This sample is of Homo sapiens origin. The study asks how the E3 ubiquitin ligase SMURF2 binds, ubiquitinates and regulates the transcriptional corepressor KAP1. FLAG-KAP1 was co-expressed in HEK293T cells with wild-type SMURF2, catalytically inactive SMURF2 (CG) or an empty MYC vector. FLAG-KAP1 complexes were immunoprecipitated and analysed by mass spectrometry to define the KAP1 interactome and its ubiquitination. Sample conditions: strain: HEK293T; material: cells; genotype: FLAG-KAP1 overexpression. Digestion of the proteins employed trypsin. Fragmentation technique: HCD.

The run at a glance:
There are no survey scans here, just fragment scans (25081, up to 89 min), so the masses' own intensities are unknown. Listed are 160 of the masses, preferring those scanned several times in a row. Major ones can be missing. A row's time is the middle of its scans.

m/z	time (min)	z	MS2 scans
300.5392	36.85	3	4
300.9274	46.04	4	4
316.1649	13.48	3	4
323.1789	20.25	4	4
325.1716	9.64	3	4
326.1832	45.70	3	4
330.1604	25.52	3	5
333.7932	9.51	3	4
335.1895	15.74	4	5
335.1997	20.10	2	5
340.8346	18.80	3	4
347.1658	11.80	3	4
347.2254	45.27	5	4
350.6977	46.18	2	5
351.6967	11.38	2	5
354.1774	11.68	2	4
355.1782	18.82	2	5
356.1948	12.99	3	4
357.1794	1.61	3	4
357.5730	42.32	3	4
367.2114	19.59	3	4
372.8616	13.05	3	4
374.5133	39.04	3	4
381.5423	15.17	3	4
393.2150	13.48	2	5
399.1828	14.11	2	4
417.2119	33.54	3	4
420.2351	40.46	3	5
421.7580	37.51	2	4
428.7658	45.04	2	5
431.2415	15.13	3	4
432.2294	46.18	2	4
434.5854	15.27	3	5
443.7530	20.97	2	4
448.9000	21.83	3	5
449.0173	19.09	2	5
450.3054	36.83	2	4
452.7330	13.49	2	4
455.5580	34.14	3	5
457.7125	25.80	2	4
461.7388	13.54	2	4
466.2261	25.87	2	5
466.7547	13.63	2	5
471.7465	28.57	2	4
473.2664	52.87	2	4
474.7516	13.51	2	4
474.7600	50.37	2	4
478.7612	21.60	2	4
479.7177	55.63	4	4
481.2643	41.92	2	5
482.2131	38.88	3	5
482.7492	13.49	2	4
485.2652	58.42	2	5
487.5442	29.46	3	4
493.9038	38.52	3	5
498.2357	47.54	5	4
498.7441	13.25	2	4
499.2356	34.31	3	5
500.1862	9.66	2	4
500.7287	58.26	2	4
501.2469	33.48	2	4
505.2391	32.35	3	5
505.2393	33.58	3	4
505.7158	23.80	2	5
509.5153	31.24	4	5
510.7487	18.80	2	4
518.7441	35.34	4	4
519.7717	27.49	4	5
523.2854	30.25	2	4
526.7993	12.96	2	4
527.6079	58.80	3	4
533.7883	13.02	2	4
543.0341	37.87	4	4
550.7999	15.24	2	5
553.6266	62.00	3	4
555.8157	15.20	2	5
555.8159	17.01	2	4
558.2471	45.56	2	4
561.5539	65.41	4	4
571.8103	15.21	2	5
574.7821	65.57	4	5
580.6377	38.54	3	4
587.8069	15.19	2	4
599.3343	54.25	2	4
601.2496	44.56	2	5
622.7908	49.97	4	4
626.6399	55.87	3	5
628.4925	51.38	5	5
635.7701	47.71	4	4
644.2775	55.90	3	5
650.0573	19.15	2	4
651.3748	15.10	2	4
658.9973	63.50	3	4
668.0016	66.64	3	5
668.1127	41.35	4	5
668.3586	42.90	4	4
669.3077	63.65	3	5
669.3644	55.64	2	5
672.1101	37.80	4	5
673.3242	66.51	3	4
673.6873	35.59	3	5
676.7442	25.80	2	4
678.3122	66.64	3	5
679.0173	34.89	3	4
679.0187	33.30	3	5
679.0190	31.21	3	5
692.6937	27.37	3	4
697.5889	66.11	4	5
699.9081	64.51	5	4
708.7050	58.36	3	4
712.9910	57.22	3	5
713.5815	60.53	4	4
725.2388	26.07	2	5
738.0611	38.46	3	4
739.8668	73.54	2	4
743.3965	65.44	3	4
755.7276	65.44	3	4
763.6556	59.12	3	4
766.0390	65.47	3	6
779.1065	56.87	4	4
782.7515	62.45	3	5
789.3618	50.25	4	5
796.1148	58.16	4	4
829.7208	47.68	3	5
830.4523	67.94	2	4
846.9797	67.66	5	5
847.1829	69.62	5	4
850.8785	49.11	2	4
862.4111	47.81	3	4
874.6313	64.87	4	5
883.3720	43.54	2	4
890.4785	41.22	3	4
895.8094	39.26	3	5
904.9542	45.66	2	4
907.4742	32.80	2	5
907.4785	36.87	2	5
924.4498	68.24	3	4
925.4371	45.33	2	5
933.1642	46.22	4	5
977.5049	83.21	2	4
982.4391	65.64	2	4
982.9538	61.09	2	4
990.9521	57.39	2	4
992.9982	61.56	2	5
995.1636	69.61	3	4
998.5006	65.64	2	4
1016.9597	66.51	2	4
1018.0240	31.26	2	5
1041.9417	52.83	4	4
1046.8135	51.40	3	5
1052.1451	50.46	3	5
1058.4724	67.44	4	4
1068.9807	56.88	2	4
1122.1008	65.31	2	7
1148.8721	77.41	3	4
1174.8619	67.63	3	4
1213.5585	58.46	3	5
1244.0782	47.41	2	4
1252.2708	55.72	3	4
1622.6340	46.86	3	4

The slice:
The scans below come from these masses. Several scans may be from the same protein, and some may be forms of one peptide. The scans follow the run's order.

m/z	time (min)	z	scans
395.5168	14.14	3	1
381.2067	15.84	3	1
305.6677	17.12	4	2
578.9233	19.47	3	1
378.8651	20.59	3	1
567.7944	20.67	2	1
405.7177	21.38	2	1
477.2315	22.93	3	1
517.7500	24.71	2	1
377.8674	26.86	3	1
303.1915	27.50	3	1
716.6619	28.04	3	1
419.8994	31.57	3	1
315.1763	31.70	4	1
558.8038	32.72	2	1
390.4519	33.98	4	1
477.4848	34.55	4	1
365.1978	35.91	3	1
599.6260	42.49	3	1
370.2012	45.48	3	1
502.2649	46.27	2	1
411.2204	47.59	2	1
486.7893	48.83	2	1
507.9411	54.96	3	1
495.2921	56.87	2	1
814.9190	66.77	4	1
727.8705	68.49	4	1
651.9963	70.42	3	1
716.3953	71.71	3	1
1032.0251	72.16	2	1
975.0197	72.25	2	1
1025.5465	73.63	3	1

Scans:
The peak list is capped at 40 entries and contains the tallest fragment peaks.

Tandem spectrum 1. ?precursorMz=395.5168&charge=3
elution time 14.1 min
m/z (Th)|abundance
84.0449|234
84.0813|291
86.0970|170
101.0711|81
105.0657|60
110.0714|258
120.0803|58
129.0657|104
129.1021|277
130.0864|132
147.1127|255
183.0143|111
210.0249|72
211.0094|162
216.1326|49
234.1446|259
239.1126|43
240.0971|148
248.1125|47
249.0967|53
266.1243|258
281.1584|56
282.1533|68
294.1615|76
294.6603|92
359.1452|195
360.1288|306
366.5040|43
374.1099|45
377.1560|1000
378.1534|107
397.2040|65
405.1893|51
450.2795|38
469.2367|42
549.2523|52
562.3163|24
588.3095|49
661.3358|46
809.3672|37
Annotation: 147.1127: y1+, 450.2795: y3+, 809.3672: y6+, 405.1893: y6++, 469.2367: y7++, 549.2523: y8++, 366.5040: y8+++, 129.1021: y1-H2O+, 130.0864: y1-NH3+, 281.1584: y4-H2O++, 84.0449: E-H2O immonium, 84.0813: K-NH3 immonium, 120.0803: F immonium
Putative IDs:
* SC(+57.02)KDDEFRK, 0.99

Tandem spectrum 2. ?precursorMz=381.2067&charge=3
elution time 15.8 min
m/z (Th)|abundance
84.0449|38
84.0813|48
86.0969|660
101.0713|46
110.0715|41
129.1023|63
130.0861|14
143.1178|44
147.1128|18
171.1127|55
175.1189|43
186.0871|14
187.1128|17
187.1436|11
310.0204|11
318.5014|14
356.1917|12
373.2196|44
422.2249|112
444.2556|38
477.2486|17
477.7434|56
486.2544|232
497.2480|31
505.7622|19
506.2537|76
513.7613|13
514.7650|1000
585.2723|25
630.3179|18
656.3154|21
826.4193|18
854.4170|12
Annotation: 175.1189: y1+, 373.2196: y3+, 187.1128: y3++, 444.2556: y4+, 630.3179: y6+, 422.2249: y8++, 486.2544: y9++, 514.7650: y10++, 171.1127: b2+, 356.1917: b4+, 826.4193: y8-NH3+, 477.2486: y9-H2O++, 477.7434: y9-NH3++, 505.7622: y10-H2O++, 506.2537: y10-NH3++, 143.1178: a2+, 186.0871: int(GQ), 84.0449: E-H2O immonium, 86.0969: L/I immonium, 101.0713: Q immonium
Putative IDs:
* LGQGRGEAPTR, 0.99

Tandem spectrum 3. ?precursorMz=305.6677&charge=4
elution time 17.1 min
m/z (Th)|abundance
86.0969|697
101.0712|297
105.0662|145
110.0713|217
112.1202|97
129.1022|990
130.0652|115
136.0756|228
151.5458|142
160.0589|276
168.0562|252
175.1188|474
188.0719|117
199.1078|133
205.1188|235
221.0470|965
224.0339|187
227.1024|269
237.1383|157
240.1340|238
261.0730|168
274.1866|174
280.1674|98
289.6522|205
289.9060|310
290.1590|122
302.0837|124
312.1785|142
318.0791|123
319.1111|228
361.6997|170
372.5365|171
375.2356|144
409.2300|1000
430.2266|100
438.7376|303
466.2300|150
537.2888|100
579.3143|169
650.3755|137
Annotation: 175.1188: y1+, 312.1785: y2+, 409.2300: y3+, 205.1188: y3++, 537.2888: y4+, 650.3755: y5+, 438.7376: y7++, 430.2266: y7-NH3++, 86.0969: L/I immonium, 101.0712: Q immonium, 110.0713: H immonium
Putative IDs:
* SQKPELQPHR, 0.99

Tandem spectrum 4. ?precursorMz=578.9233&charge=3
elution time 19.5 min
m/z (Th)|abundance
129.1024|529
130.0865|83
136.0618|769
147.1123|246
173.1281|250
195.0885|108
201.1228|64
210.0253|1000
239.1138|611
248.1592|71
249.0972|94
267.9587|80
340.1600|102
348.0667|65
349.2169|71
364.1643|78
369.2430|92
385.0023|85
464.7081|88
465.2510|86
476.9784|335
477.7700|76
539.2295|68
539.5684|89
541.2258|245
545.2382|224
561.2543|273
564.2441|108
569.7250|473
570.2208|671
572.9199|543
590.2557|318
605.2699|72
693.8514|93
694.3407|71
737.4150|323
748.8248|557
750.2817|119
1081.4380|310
Annotation: 147.1123: y1+, 364.1643: y3+, 590.2557: y5+, 750.2817: y6+, 1081.4380: y9+, 541.2258: y9++, 605.2699: y10++, 748.8248: y13++, 545.2382: y14+++, 239.1138: b2+, 340.1600: b3+, 129.1024: y1-H2O+, 130.0865: y1-NH3+, 564.2441: b10-H2O++, 572.9199: precursor-H2O+++
Putative IDs:
* THTGEKPYAC(+57.02)PEC(+57.02)GK, 0.99

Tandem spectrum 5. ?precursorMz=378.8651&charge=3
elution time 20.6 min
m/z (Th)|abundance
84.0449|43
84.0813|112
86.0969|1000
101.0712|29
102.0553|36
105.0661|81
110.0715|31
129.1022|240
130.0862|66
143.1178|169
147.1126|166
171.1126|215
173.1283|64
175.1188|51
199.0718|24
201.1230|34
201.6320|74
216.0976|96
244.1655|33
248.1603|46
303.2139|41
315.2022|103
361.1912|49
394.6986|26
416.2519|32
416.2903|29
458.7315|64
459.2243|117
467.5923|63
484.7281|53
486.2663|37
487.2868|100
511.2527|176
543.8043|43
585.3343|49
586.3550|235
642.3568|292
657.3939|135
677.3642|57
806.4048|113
Annotation: 147.1126: y1+, 677.3642: y5+, 806.4048: y6+, 511.2527: y8++, 201.1230: b2+, 129.1022: y1-H2O+, 130.0862: y1-NH3+, 394.6986: y6-H2O++, 458.7315: y7-H2O++, 459.2243: y7-NH3++, 173.1283: a2+, 216.0976: int(SQ), 84.0449: E-H2O immonium, 84.0813: K-NH3 immonium, 86.0969: L/I immonium, 101.0712: Q immonium, 102.0553: E immonium
Putative IDs:
* LSQEC(+57.02)EKLK, 0.99
Another precursor seems to contribute: VAVATPAK (2+), giving 171.1126: b2+, 315.2022: y3+, 416.2519: y4+, 487.2868: y5+, 586.3550: y6+, 657.3939: y7+

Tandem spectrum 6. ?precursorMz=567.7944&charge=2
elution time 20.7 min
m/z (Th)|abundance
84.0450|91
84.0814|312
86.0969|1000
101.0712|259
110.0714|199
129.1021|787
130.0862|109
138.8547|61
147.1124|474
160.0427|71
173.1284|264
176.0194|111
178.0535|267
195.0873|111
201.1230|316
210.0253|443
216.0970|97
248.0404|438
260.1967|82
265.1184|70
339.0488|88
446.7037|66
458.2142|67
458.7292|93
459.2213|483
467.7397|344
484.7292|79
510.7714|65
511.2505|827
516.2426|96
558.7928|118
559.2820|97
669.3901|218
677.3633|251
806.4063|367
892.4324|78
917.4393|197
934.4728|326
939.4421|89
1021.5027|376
The same neutral mass as scan 5, in a different charge state and at about the same time. Shared peaks include scan 5's b2+, y1+, y5+, y6+ and y8++.
Annotation: 147.1124: y1+, 260.1967: y2+, 677.3633: y5+, 806.4063: y6+, 934.4728: y7+, 467.7397: y7++, 1021.5027: y8+, 511.2505: y8++, 201.1230: b2+, 129.1021: y1-H2O+, 130.0862: y1-NH3+, 917.4393: y7-NH3+, 458.7292: y7-H2O++, 459.2213: y7-NH3++, 173.1284: a2+, 558.7928: precursor-H2O++, 559.2820: precursor-NH3++, 216.0970: int(SQ), 84.0450: E-H2O immonium, 84.0814: K-NH3 immonium, 86.0969: L/I immonium, 101.0712: Q immonium
Putative IDs:
* LSQEC(+57.02)EKLK, 0.99

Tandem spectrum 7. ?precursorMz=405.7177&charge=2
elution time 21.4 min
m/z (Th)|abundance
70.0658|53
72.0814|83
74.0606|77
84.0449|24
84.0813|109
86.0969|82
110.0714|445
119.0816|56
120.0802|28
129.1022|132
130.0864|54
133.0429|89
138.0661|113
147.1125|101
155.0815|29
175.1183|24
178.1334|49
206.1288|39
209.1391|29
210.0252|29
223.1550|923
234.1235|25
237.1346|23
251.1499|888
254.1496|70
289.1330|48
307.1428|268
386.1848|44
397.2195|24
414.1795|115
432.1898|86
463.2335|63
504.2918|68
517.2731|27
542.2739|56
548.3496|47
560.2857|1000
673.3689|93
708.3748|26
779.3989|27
Annotation: 147.1125: y1+, 307.1428: y2+, 463.2335: y4+, 560.2857: y5+, 673.3689: y6+, 251.1499: b2+, 504.2918: b5+, 129.1022: y1-H2O+, 130.0864: y1-NH3+, 289.1330: y2-H2O+, 223.1550: a2+, 155.0815: int(PG), 254.1496: int(PGV), 414.1795: int(PGVC(+57.02)), 70.0658: P immonium, 72.0814: V immonium, 84.0813: K-NH3 immonium, 86.0969: L/I immonium, 110.0714: H immonium, 133.0429: C(cam) immonium
Putative IDs:
* HLPGVC(+57.02)K, 0.99

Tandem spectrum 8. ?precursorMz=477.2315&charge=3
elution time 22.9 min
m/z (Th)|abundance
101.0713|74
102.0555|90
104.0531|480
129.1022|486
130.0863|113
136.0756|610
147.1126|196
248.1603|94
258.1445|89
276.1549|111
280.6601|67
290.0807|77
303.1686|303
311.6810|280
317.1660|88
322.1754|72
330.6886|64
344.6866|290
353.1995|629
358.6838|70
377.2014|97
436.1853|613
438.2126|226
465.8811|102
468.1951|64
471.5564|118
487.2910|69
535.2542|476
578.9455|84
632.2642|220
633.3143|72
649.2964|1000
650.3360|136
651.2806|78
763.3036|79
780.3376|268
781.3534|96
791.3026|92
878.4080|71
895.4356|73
Annotation: 147.1126: y1+, 276.1549: y2+, 436.1853: y3+, 535.2542: y4+, 649.2964: y5+, 780.3376: y6+, 129.1022: b2++, 487.2910: b4+, 895.4356: b7+, 130.0863: y1-NH3+, 258.1445: y2-H2O+, 632.2642: y5-NH3+, 763.3036: y6-NH3+, 317.1660: b5-NH3++, 878.4080: b7-NH3+, 471.5564: precursor-NH3+++, 290.0807: int(C(+57.02)E), 102.0555: E immonium, 104.0531: M immonium, 136.0756: Y immonium
Putative IDs:
* KKTEYMNVC(+57.02)EK, 0.99

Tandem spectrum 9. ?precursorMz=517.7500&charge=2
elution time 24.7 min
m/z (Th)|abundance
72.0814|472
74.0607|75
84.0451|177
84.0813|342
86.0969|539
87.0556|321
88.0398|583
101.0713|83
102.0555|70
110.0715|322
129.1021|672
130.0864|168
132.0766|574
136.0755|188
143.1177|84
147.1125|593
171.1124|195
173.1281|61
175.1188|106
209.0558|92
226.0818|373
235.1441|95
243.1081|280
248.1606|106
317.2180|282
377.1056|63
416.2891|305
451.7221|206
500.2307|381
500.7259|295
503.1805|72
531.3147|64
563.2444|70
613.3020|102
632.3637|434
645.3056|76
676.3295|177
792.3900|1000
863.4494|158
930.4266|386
Annotation: 147.1125: y1+, 317.2180: y3+, 416.2891: y4+, 531.3147: y5+, 632.3637: y6+, 792.3900: y7+, 243.1081: b2+, 129.1021: y1-H2O+, 130.0864: y1-NH3+, 451.7221: y8-H2O++, 226.0818: b2-NH3+, 87.0556: a1+, 143.1177: int(GI-CO), 171.1124: int(GI), 72.0814: V immonium, 74.0607: T immonium, 84.0451: Q-NH3 immonium, 84.0813: K-NH3 immonium, 86.0969: L/I immonium, 88.0398: D immonium, 101.0713: Q immonium
Putative IDs:
* NQC(+57.02)TDVGIK, 0.99

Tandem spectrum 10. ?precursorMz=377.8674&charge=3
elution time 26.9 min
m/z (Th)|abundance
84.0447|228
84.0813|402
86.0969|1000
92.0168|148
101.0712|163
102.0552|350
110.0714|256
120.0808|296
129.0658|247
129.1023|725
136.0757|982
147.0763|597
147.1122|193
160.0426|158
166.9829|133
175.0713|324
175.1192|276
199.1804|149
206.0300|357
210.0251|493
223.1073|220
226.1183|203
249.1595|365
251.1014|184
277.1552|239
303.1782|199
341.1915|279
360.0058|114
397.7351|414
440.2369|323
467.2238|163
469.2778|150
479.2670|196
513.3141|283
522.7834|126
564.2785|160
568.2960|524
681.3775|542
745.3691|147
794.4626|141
Annotation: 175.1192: y1+, 303.1782: y2+, 440.2369: y3+, 568.2960: y4+, 681.3775: y5+, 341.1915: y5++, 794.4626: y6+, 397.7351: y6++, 479.2670: y7++, 522.7834: y8++, 175.0713: b2+, 147.0763: a2+, 223.1073: int(SY-CO), 249.1595: int(YL-CO), 251.1014: int(SY), 277.1552: int(YL), 84.0447: Q-NH3 immonium, 86.0969: L/I immonium, 101.0712: Q immonium, 110.0714: H immonium, 136.0757: Y immonium
Putative IDs:
* SSYLIQHQR, 0.99

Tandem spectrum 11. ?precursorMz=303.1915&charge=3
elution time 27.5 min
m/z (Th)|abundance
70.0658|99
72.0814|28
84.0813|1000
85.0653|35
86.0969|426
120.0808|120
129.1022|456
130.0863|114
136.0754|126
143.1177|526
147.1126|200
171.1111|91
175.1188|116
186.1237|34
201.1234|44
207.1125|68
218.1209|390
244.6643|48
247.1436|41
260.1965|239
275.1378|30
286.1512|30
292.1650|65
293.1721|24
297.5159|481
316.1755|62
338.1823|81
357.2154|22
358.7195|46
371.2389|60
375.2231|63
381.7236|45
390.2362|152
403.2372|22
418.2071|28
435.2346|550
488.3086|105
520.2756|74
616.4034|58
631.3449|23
Annotation: 147.1126: y1+, 260.1965: y2+, 375.2231: y3+, 488.3086: y4+, 616.4034: y5+, 390.2362: y6++, 292.1650: b2+, 129.1022: y1-H2O+, 130.0863: y1-NH3+, 357.2154: y3-H2O+, 381.7236: y6-NH3++, 275.1378: b2-NH3+, 403.2372: b3-NH3+, 631.3449: b5-NH3+, 316.1755: b5-NH3++, 297.5159: precursor-NH3+++, 520.2756: int(YKLD), 84.0813: K-NH3 immonium, 86.0969: L/I immonium, 136.0754: Y immonium
Putative IDs:
* KYKLDIK, 0.99

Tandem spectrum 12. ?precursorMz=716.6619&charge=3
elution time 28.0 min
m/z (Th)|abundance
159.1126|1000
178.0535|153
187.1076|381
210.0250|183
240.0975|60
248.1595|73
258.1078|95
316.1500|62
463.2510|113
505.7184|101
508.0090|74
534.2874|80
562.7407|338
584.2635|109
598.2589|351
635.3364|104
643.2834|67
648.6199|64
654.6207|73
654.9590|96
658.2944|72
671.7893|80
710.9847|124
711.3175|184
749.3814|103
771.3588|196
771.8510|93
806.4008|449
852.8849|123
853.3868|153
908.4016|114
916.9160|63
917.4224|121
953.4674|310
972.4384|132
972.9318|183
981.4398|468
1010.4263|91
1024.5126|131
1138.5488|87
Annotation: 248.1595: y2+, 463.2510: y4+, 534.2874: y5+, 635.3364: y6+, 749.3814: y7+, 806.4008: y8+, 953.4674: y9+, 1024.5126: y10+, 1138.5488: y11+, 771.3588: y14++, 852.8849: y15++, 916.9160: y16++, 981.4398: y17++, 187.1076: b2+, 316.1500: b3+, 1010.4263: b8+, 505.7184: b8++, 562.7407: b9++, 598.2589: b10++, 671.7893: b11++, 908.4016: y16-NH3++, 972.4384: y17-H2O++, 972.9318: y17-NH3++, 159.1126: a2+, 710.9847: precursor-NH3+++, 240.0975: int(EQ-H2O), 258.1078: int(EQ), 711.3175: precursor-NH3+++ M+1, 853.3868: y15++ M+1, 917.4224: y16++ M+1
Putative IDs:
* SVEQYHEHNAFGNTASQTK, 0.99

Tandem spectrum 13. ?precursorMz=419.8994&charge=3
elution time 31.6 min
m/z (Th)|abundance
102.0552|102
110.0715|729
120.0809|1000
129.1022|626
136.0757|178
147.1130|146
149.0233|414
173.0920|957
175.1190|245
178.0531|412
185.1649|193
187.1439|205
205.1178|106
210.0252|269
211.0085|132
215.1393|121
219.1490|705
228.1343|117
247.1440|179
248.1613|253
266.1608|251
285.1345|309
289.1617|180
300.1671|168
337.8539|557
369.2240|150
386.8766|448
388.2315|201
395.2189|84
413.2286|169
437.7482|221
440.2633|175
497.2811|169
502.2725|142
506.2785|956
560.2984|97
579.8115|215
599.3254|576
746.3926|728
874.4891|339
Annotation: 175.1190: y1+, 289.1617: y2+, 388.2315: y3+, 502.2725: y4+, 599.3254: y5+, 300.1671: y5++, 746.3926: y6+, 874.4891: y7+, 437.7482: y7++, 506.2785: y8++, 337.8539: y8+++, 579.8115: y9++, 386.8766: y9+++, 247.1440: b2+, 219.1490: a2+, 266.1608: int(HK), 285.1345: int(FH), 413.2286: int(FHK), 560.2984: int(FHKF), 110.0715: H immonium, 120.0809: F immonium
Putative IDs:
* VFHKFPNVNR, 0.99

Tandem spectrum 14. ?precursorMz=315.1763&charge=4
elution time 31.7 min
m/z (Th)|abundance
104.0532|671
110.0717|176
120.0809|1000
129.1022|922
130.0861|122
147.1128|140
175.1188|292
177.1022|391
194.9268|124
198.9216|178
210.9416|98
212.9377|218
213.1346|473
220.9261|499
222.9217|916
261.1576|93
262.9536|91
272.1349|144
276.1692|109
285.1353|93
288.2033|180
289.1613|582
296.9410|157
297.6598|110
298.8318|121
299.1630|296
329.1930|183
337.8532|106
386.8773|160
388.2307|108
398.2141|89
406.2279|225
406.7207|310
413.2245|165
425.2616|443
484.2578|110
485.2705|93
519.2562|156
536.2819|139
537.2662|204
The same neutral mass as scan 13, at another charge and at about the same time. The peaks in common include that scan's y1+, y2+, y3+, y8+++ and y9+++.
Annotation: 175.1188: y1+, 289.1613: y2+, 388.2307: y3+, 337.8532: y8+++, 386.8773: y9+++, 485.2705: b8++, 272.1349: y2-NH3+, 110.0717: H immonium, 120.0809: F immonium
Putative IDs:
* VFHKFPNVNR, 0.99

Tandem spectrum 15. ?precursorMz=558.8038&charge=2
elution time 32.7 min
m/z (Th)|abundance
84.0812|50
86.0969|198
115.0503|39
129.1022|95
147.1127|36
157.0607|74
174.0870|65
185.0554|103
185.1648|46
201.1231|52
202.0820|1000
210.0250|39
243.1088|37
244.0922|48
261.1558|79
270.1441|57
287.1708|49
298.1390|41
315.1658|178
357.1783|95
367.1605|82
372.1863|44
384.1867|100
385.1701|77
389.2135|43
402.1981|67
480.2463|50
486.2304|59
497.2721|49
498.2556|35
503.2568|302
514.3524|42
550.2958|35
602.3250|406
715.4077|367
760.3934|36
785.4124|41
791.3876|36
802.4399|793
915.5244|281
Annotation: 147.1127: y1+, 261.1558: y2+, 389.2135: y3+, 503.2568: y4+, 602.3250: y5+, 715.4077: y6+, 802.4399: y7+, 915.5244: y8+, 202.0820: b2+, 315.1658: b3+, 402.1981: b4+, 129.1022: y1-H2O+, 372.1863: y3-NH3+, 486.2304: y4-NH3+, 785.4124: y7-NH3+, 185.0554: b2-NH3+, 298.1390: b3-NH3+, 384.1867: b4-H2O+, 385.1701: b4-NH3+, 497.2721: b5-H2O+, 498.2556: b5-NH3+, 174.0870: a2+, 287.1708: a3+, 550.2958: precursor-NH3++, 201.1231: int(LS), 243.1088: int(NQ), 84.0812: K-NH3 immonium, 86.0969: L/I immonium
Putative IDs:
* SNLSLVNQNK, 0.99

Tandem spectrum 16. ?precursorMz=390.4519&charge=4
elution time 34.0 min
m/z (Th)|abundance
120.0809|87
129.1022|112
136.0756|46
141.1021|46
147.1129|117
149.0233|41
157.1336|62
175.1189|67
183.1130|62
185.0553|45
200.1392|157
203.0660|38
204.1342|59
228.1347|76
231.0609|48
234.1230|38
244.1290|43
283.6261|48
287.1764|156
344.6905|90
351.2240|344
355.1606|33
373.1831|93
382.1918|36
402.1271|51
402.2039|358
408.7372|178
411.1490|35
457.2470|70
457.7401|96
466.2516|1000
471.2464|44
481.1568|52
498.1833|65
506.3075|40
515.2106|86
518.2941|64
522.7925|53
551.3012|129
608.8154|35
Annotation: 147.1129: y1+, 351.2240: y5++, 408.7372: y6++, 466.2516: y7++, 522.7925: y8++, 551.3012: y9++, 608.8154: y10++, 228.1347: b2+, 515.2106: b5+, 129.1022: y1-H2O+, 457.2470: y7-H2O++, 457.7401: y7-NH3++, 498.1833: b5-NH3+, 200.1392: a2+, 203.0660: int(DD-CO), 231.0609: int(DD)
Putative IDs:
* NLDDGIDDERLRK, 0.99

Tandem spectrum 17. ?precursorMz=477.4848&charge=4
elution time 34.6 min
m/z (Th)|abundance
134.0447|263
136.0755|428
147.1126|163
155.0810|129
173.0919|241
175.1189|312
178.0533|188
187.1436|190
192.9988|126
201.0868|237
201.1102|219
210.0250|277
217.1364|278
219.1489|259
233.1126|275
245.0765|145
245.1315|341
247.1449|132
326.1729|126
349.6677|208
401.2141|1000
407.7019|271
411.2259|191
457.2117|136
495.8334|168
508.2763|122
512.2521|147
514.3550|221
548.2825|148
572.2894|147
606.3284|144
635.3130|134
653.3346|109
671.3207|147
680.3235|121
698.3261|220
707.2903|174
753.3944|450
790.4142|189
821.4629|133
Annotation: 175.1189: y1+, 401.2141: y3+, 201.1102: y3++, 548.2825: y4+, 635.3130: y5+, 572.2894: b9++, 680.3235: b11++, 671.3207: b11-H2O++
Putative IDs:
* QRKTEELEEESFPER, 0.90

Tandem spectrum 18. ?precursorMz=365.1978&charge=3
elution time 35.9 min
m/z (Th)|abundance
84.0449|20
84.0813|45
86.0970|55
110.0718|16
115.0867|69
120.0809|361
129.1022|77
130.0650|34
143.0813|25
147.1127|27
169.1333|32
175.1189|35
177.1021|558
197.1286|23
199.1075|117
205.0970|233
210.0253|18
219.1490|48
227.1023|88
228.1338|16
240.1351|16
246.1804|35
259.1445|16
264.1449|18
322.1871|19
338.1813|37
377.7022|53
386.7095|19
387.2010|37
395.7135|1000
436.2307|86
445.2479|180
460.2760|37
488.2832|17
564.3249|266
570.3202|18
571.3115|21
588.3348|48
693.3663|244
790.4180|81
Annotation: 175.1189: y1+, 322.1871: y2+, 436.2307: y3+, 564.3249: y4+, 693.3663: y5+, 790.4180: y6+, 395.7135: y6++, 264.1449: y6+++, 445.2479: y7++, 205.0970: b2+, 338.1813: y5-H2O++, 387.2010: y6-NH3++, 177.1021: a2+, 169.1333: int(VP-CO), 197.1286: int(VP), 199.1075: int(PE-CO), 227.1023: int(PE), 84.0449: E-H2O immonium, 84.0813: K-NH3 immonium, 120.0809: F immonium
Putative IDs:
* GFVPEKNFR, 0.99

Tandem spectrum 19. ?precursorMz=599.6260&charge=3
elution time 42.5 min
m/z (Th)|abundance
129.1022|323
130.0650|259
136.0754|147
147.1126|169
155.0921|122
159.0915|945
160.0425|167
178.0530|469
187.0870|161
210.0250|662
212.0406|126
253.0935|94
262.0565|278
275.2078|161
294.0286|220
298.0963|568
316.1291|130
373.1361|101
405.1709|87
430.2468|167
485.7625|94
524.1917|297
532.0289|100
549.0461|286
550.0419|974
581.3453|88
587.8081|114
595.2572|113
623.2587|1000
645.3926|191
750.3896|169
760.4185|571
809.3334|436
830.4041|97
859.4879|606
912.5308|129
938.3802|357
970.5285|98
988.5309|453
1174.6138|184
Annotation: 147.1126: y1+, 275.2078: y2+, 645.3926: y5+, 760.4185: y6+, 859.4879: y7+, 430.2468: y7++, 988.5309: y8+, 1174.6138: y9+, 587.8081: y9++, 750.3896: y12++, 830.4041: y13++, 298.0963: b2+, 524.1917: b4+, 623.2587: b5+, 809.3334: b6+, 405.1709: b6++, 938.3802: b7+, 129.1022: y1-H2O+, 485.7625: y8-H2O++, 316.1291: int(WE), 373.1361: int(DEQ), 159.0915: W immonium
Putative IDs:
* HC(+57.02)PEVWEVDEQIKK, 0.99

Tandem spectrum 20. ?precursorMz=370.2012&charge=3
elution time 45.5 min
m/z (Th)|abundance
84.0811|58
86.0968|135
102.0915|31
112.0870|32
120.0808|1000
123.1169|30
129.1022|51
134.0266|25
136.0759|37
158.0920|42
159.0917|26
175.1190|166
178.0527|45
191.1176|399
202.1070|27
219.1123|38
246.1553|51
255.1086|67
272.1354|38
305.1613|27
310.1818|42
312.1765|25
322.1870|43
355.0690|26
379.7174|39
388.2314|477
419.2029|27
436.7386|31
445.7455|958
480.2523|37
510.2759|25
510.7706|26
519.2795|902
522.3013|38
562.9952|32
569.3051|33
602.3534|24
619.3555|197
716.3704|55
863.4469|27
Annotation: 175.1190: y1+, 322.1870: y2+, 522.3013: y4+, 619.3555: y5+, 310.1818: y5++, 388.2314: y6++, 445.7455: y7++, 519.2795: y8++, 219.1123: b2+, 158.0920: y1-NH3+, 305.1613: y2-NH3+, 379.7174: y6-NH3++, 436.7386: y7-H2O++, 510.2759: y8-H2O++, 510.7706: y8-NH3++, 191.1176: a2+, 272.1354: int(DR), 419.2029: int(FDR), 86.0968: L/I immonium, 112.0870: R-NH3 immonium, 120.0808: F immonium
Putative IDs:
* AFDRPSLFR, 0.99

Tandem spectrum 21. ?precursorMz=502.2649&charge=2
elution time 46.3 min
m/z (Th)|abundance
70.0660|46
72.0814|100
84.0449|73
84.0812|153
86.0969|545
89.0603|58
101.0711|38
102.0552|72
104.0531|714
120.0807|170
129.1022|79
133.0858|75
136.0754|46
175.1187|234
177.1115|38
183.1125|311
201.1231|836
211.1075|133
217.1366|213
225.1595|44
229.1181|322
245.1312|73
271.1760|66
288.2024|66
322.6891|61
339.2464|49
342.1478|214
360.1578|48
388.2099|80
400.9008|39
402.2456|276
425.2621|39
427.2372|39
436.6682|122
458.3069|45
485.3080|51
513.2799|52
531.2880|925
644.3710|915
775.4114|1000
Annotation: 175.1187: y1+, 288.2024: y2+, 402.2456: y3+, 531.2880: y4+, 644.3710: y5+, 322.6891: y5++, 775.4114: y6+, 388.2099: y6++, 229.1181: b2+, 360.1578: b3+, 271.1760: y2-NH3+, 513.2799: y4-H2O+, 211.1075: b2-H2O+, 342.1478: b3-H2O+, 102.0552: a1+, 201.1231: a2+, 217.1366: int(ML-CO), 245.1312: int(ML), 72.0814: V immonium, 84.0449: E-H2O immonium, 86.0969: L/I immonium, 104.0531: M immonium
Putative IDs:
* EVMLENLR, 0.99

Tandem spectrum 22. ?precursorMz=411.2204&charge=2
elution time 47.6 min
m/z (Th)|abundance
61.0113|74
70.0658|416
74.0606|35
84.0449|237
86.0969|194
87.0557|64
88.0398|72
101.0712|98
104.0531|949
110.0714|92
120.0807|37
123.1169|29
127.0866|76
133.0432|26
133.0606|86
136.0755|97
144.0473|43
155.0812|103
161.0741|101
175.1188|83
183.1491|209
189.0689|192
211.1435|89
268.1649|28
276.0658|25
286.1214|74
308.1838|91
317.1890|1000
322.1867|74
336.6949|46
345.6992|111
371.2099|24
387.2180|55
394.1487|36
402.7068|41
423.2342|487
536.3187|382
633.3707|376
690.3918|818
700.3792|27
Annotation: 175.1188: y1+, 322.1867: y2+, 423.2342: y3+, 536.3187: y4+, 633.3707: y5+, 317.1890: y5++, 690.3918: y6+, 345.6992: y6++, 189.0689: b2+, 286.1214: b3+, 308.1838: y5-H2O++, 336.6949: y6-H2O++, 161.0741: a2+, 402.7068: precursor-NH3++, 127.0866: int(GP-CO), 155.0812: int(GP), 183.1491: int(PL-CO), 211.1435: int(PL), 268.1649: int(GPL), 70.0658: P immonium, 74.0606: T immonium, 86.0969: L/I immonium, 104.0531: M immonium, 120.0807: F immonium
Putative IDs:
* MGPLTFR, 0.99

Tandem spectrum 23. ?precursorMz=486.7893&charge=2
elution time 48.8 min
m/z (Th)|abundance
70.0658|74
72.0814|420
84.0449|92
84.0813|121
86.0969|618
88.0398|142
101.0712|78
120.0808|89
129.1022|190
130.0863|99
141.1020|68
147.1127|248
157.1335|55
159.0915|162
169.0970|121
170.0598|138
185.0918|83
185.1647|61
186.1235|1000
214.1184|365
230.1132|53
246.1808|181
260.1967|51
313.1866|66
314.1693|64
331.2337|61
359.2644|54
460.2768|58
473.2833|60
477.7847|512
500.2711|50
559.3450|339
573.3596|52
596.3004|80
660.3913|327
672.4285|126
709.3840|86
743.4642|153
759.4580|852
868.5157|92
Annotation: 147.1127: y1+, 260.1967: y2+, 331.2337: y3+, 460.2768: y4+, 573.3596: y5+, 660.3913: y6+, 759.4580: y7+, 214.1184: b2+, 313.1866: b3+, 129.1022: y1-H2O+, 130.0863: y1-NH3+, 186.1235: a2+, 477.7847: precursor-H2O++, 314.1693: int(LEA), 72.0814: V immonium, 84.0449: E-H2O immonium, 84.0813: K-NH3 immonium, 86.0969: L/I immonium
Putative IDs:
* NVVSLEALK, 0.99

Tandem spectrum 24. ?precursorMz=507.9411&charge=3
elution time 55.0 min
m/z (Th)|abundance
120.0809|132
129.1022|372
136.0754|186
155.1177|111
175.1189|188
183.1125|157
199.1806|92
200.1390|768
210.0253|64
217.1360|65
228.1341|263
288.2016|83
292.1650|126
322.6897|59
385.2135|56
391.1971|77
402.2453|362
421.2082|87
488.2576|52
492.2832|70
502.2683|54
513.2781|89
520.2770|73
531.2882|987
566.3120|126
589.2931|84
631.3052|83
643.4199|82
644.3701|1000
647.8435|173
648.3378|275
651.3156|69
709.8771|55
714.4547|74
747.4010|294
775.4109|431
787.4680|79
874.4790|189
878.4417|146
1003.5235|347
Relative to scan 21, the neutral mass is about 518.29 Da heavier. Recurring here: that scan's y1+, y2+, y3+, y4+, y5+, y5++ and y6+. Shifted by that mass: that scan's b2+ to 747.4010 (b6+ here), b3+ to 878.4417 (b7+ here).
Annotation: 175.1189: y1+, 288.2016: y2+, 402.2453: y3+, 531.2882: y4+, 644.3701: y5+, 322.6897: y5++, 775.4109: y6+, 874.4790: y7+, 1003.5235: y8+, 502.2683: y8++, 566.3120: y9++, 647.8435: y10++, 228.1341: b2+, 391.1971: b3+, 648.3378: b5+, 747.4010: b6+, 878.4417: b7+, 513.2781: y4-H2O+, 631.3052: b5-NH3+, 200.1390: a2+, 292.1650: int(YK), 421.2082: int(YKE), 520.2770: int(YKEV), 136.0754: Y immonium
Putative IDs:
* NLYKEVMLENLR, 0.99

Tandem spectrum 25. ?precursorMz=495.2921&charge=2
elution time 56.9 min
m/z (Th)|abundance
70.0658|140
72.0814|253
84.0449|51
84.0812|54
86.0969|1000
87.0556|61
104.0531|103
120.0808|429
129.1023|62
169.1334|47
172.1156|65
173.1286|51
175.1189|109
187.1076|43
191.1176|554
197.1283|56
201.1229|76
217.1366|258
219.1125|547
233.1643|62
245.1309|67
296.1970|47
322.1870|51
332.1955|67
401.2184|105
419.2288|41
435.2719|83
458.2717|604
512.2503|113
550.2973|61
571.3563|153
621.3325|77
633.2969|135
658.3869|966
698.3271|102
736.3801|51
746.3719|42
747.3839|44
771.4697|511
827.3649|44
Annotation: 175.1189: y1+, 458.2717: y4+, 571.3563: y5+, 658.3869: y6+, 771.4697: y7+, 219.1125: b2+, 332.1955: b3+, 419.2288: b4+, 401.2184: b4-H2O+, 191.1176: a2+, 173.1286: int(IS-CO), 187.1076: int(SV), 201.1229: int(IS), 70.0658: P immonium, 72.0814: V immonium, 86.0969: L/I immonium, 120.0808: F immonium
Putative IDs:
* AFISLPSVR, 0.99
Another precursor seems to contribute: ARFEELNADLFR (3+), giving 322.1870: y2+, 435.2719: y3+, 550.2973: y4+, 621.3325: y5+, 633.2969: b5+

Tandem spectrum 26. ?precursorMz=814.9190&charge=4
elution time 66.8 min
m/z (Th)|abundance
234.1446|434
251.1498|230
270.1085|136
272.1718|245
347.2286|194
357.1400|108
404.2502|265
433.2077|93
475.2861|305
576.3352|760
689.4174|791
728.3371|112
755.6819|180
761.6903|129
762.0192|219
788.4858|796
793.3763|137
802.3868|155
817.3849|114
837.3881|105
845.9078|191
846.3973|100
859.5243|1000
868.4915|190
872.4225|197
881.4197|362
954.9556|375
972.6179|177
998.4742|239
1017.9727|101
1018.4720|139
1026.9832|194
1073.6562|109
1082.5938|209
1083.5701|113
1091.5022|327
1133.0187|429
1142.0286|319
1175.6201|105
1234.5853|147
Annotation: 234.1446: y2+, 347.2286: y3+, 404.2502: y4+, 475.2861: y5+, 576.3352: y6+, 689.4174: y7+, 788.4858: y8+, 859.5243: y9+, 972.6179: y10+, 1073.6562: y11+, 251.1498: b2+, 802.3868: b15++, 845.9078: b16++, 881.4197: b17++, 954.9556: b18++, 998.4742: b19++, 1026.9832: b20++, 1091.5022: b21++, 1142.0286: b22++, 761.6903: b22+++, 793.3763: b15-H2O++, 837.3881: b16-NH3++, 872.4225: b17-H2O++, 1017.9727: b20-H2O++, 1018.4720: b20-NH3++, 1133.0187: b22-H2O++, 762.0192: b22+++ M+1
Putative IDs:
* IHSVNSC(+57.02)PALSHTQASAFSGETLAVLTAGISK picked at isotope +2, 0.99

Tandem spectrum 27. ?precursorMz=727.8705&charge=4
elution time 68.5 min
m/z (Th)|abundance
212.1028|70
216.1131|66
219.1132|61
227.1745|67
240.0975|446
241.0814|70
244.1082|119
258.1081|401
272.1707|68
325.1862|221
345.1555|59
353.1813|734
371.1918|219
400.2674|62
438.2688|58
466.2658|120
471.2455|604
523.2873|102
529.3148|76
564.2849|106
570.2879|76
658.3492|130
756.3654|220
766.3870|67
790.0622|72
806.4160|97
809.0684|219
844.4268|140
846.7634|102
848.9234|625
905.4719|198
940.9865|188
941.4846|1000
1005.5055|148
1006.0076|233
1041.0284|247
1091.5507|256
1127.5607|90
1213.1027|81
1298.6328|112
Annotation: 272.1707: y2+, 400.2674: y3+, 529.3148: y4+, 658.3492: y5+, 844.4268: y6+, 941.4846: y7+, 471.2455: y7++, 1127.5607: y8+, 564.2849: y8++, 848.9234: y14++, 905.4719: y15++, 940.9865: y16++, 1005.5055: y17++, 1041.0284: y18++, 1091.5507: y19++, 790.0622: y20+++, 1213.1027: y21++, 809.0684: y21+++, 846.7634: y22+++, 258.1081: b2+, 371.1918: b3+, 756.3654: y12-NH3++, 240.0975: b2-H2O+, 241.0814: b2-NH3+, 353.1813: b3-H2O+, 466.2658: b4-H2O+, 523.2873: b5-H2O+, 216.1131: int(GW-CO), 227.1745: int(LL), 244.1082: int(GW), 345.1555: int(GWT), 570.2879: int(PAKDSA), 1006.0076: y17++ M+1
Putative IDs:
* EQLLGWTAEALPAKDSAWPWEEKPR, 0.99

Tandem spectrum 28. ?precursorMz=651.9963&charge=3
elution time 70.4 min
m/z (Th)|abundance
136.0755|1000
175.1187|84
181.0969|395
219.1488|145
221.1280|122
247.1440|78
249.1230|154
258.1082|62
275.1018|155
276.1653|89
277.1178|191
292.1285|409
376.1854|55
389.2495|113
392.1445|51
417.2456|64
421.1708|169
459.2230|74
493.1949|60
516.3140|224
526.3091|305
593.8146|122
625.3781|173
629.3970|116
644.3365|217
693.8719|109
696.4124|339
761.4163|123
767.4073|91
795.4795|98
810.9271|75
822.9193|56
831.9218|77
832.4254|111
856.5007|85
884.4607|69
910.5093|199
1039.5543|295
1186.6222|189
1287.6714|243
Annotation: 175.1187: y1+, 276.1653: y2+, 389.2495: y3+, 526.3091: y4+, 625.3781: y5+, 696.4124: y6+, 795.4795: y7+, 910.5093: y8+, 1039.5543: y9+, 1186.6222: y10+, 593.8146: y10++, 1287.6714: y11+, 644.3365: y11++, 693.8719: y12++, 767.4073: y13++, 831.9218: y14++, 292.1285: b2+, 421.1708: b3+, 822.9193: y14-H2O++, 275.1018: b2-NH3+, 219.1488: int(FV-CO), 221.1280: int(TF-CO), 247.1440: int(FV), 249.1230: int(TF), 258.1082: int(QE), 277.1178: int(EF), 376.1854: int(EFV), 392.1445: int(FED), 493.1949: int(TFED), 136.0755: Y immonium, 832.4254: y14++ M+1
Putative IDs:
* YQEFVTFEDVAVHLTR, 0.99

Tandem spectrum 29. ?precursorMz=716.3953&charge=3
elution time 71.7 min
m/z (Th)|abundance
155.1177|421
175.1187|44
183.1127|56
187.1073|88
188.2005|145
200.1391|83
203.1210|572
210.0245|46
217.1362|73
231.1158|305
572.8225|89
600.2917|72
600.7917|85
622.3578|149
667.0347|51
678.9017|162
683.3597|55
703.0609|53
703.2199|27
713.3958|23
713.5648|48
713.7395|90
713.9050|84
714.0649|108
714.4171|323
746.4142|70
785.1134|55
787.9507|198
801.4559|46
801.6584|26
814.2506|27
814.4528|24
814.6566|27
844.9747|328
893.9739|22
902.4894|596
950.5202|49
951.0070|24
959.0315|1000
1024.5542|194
Annotation: 175.1187: y1+, 572.8225: y11++, 622.3578: y12++, 678.9017: y13++, 714.4171: y14++, 787.9507: y15++, 844.9747: y16++, 902.4894: y17++, 959.0315: y18++, 1024.5542: y19++, 231.1158: b2+, 893.9739: y17-NH3++, 950.5202: y18-NH3++, 203.1210: a2+
Putative IDs:
* VMLDNFALVASLGLSTSRPR, 0.99

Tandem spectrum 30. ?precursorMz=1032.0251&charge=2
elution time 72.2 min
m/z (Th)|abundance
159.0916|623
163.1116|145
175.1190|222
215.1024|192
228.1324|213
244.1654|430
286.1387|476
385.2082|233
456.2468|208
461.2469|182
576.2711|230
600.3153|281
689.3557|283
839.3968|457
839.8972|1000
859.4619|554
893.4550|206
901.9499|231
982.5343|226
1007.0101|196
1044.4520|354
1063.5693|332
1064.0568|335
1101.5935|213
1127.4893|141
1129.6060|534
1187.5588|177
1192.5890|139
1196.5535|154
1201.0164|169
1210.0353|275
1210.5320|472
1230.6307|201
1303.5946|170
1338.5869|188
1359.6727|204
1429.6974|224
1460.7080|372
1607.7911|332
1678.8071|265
Annotation: 175.1190: y1+, 461.2469: y4+, 576.2711: y5+, 689.3557: y6+, 859.4619: y8+, 1101.5935: y10+, 1230.6307: y11+, 1359.6727: y12+, 1460.7080: y13+, 1607.7911: y14+, 1678.8071: y15+, 215.1024: b2+, 286.1387: b3+, 385.2082: b4+, 456.2468: b5+
Putative IDs:
* DVAVAFTEEELGLLDSAQR, 0.90

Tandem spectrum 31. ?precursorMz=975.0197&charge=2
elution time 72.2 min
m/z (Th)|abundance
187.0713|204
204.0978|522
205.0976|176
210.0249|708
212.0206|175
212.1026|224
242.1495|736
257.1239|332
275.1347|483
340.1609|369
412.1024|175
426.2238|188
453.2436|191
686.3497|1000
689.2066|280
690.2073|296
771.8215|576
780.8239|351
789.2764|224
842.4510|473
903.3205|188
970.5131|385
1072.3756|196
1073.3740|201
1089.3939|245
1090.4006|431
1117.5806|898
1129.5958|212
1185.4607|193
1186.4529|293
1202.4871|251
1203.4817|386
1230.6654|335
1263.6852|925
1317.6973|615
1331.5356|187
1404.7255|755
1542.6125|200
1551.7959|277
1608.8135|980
Annotation: 205.0976: y1+, 686.3497: y6+, 842.4510: y7+, 970.5131: y8+, 1117.5806: y9+, 1230.6654: y10+, 1317.6973: y11+, 1404.7255: y12+, 1551.7959: y13+, 1608.8135: y14+, 242.1495: b3+, 1263.6852: b12+
Putative IDs:
* GALVGFSSLFQRPPISSW, 0.99

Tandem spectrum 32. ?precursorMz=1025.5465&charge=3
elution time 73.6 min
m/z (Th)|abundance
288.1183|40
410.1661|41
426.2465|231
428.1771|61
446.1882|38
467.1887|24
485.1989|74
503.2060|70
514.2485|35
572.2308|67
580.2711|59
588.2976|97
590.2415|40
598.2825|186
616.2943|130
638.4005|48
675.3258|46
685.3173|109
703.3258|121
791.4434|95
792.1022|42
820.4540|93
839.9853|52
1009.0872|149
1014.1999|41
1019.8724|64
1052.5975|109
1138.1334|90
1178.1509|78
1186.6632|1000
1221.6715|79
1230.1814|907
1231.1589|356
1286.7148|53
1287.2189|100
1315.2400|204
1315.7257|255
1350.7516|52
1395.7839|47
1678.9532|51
Annotation: 426.2465: y4+, 638.4005: y6+, 1395.7839: y12+, 1678.9532: y15+, 839.9853: y15++, 1009.0872: y18++, 1052.5975: y19++, 1138.1334: y21++, 1186.6632: y22++, 1230.1814: y23++, 1286.7148: y24++, 1315.2400: y25++, 1350.7516: y26++, 446.1882: b5+, 503.2060: b6+, 616.2943: b7+, 703.3258: b8+, 1178.1509: y22-NH3++, 1221.6715: y23-NH3++, 428.1771: b5-H2O+, 485.1989: b6-H2O+, 598.2825: b7-H2O+, 685.3173: b8-H2O+, 588.2976: a7+, 1019.8724: precursor-NH3+++, 288.1183: int(SEA), 1287.2189: y24++ M+1
Putative IDs:
* GTSEAGISPGNSPLQGLINC(+57.02)LKEILVPGPR, 0.90

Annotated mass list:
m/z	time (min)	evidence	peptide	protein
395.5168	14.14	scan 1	SC(+57.02)KDDEFRK	ZNF658
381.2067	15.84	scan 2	LGQGRGEAPTR	KRBA1
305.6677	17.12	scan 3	SQKPELQPHR	KRBA1
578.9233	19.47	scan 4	THTGEKPYAC(+57.02)PEC(+57.02)GK	ZNF564
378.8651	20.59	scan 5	LSQEC(+57.02)EKLK	HSPA4
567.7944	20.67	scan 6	LSQEC(+57.02)EKLK	HSPA4
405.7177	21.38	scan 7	HLPGVC(+57.02)K	PGAM5
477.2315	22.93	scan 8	KKTEYMNVC(+57.02)EK	ZNF658
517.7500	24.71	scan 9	NQC(+57.02)TDVGIK	ZNF554
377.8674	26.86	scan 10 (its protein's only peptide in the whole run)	SSYLIQHQR	ZNF565 (or a close relative) (rests on one peptide)
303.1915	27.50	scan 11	KYKLDIK	HSPA4
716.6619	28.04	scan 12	SVEQYHEHNAFGNTASQTK	ZNF432
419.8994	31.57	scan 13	VFHKFPNVNR	ZNF92
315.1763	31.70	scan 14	VFHKFPNVNR	ZNF92
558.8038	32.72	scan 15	SNLSLVNQNK	ZNF432 (or a close relative)
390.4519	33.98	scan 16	NLDDGIDDERLRK	PABPC1 (or a close relative)
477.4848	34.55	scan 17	QRKTEELEEESFPER	THRAP3
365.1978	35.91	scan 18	GFVPEKNFR	THRAP3
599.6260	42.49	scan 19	HC(+57.02)PEVWEVDEQIKK	ZNF568
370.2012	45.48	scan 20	AFDRPSLFR	ZNF564
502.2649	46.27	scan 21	EVMLENLR	ZNF589
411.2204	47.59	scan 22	MGPLTFR	ZNF92 (or a close relative)
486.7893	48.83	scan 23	NVVSLEALK	ZNF554
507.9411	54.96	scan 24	NLYKEVMLENLR	ZNF589
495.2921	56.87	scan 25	AFISLPSVR	ZNF564
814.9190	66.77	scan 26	IHSVNSC(+57.02)PALSHTQASAFSGETLAVLTAGISK picked at isotope +2	ZNF655 (or a close relative)
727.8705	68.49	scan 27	EQLLGWTAEALPAKDSAWPWEEKPR	ZNF589
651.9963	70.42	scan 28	YQEFVTFEDVAVHLTR	ZNF655
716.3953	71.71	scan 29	VMLDNFALVASLGLSTSRPR	ZNF324
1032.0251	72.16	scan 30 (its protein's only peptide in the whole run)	DVAVAFTEEELGLLDSAQR	ZNF235 (rests on one peptide)
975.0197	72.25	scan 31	GALVGFSSLFQRPPISSW	ZNF589
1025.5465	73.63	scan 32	GTSEAGISPGNSPLQGLINC(+57.02)LKEILVPGPR	KRBA1

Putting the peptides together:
- Scans 1 and 8: 2 peptides of Zinc finger protein 658 (ZNF658, Q5TYW1). These scans cover residues 162-172 and 242-250 of its 1059 residues.
- Scans 2, 3 and 32: 3 peptides of Protein KRBA1 (KRBA1, A5PL33). These scans cover residues 195-224, 420-429 and 554-564 of its 1030 residues.
- Scans 4, 20 and 25: 3 peptides of Zinc finger protein 564 (ZNF564, Q8TBZ8). These scans cover residues 162-185 and 261-269 of its 553 residues.
- Scans 5, 6 and 11: 2 peptides of Heat shock 70 kDa protein 4 (HSPA4, P34932). These scans cover residues 251-257 and 266-274 of its 840 residues.
- Scans 9 and 23: 2 peptides of Zinc finger protein 554 (ZNF554, Q86TJ5). These scans cover residues 80-97 of its 538 residues.
- Scans 12 and 15: 2 peptides of Zinc finger protein 432 (ZNF432, O94892). These scans cover residues 100-118 and 139-148 of its 652 residues. 1 of the peptides could also come from a close relative.
- Scans 13, 14 and 22: 2 peptides of Zinc finger protein 92 (ZNF92, Q03936). These scans cover residues 1-7 and 153-162 of its 586 residues. 1 of the peptides could also come from a close relative.
- Scans 17 and 18: 2 peptides of Thyroid hormone receptor-associated protein 3 (THRAP3, Q9Y2W1). These scans cover residues 484-498 and 514-522 of its 955 residues.
- Scans 21, 24, 27 and 31: 4 peptides of Zinc finger protein 589 (ZNF589, Q86UQ0). These scans cover residues 6-30, 58-69 and 162-179 of its 364 residues.
- Scans 26 and 28: 2 peptides of Isoform 2 of Zinc finger protein 655 (ZNF655, Q8N720-2). These scans cover residues 73-88 and 127-158 of its 181 residues. 1 of the peptides could also come from a close relative.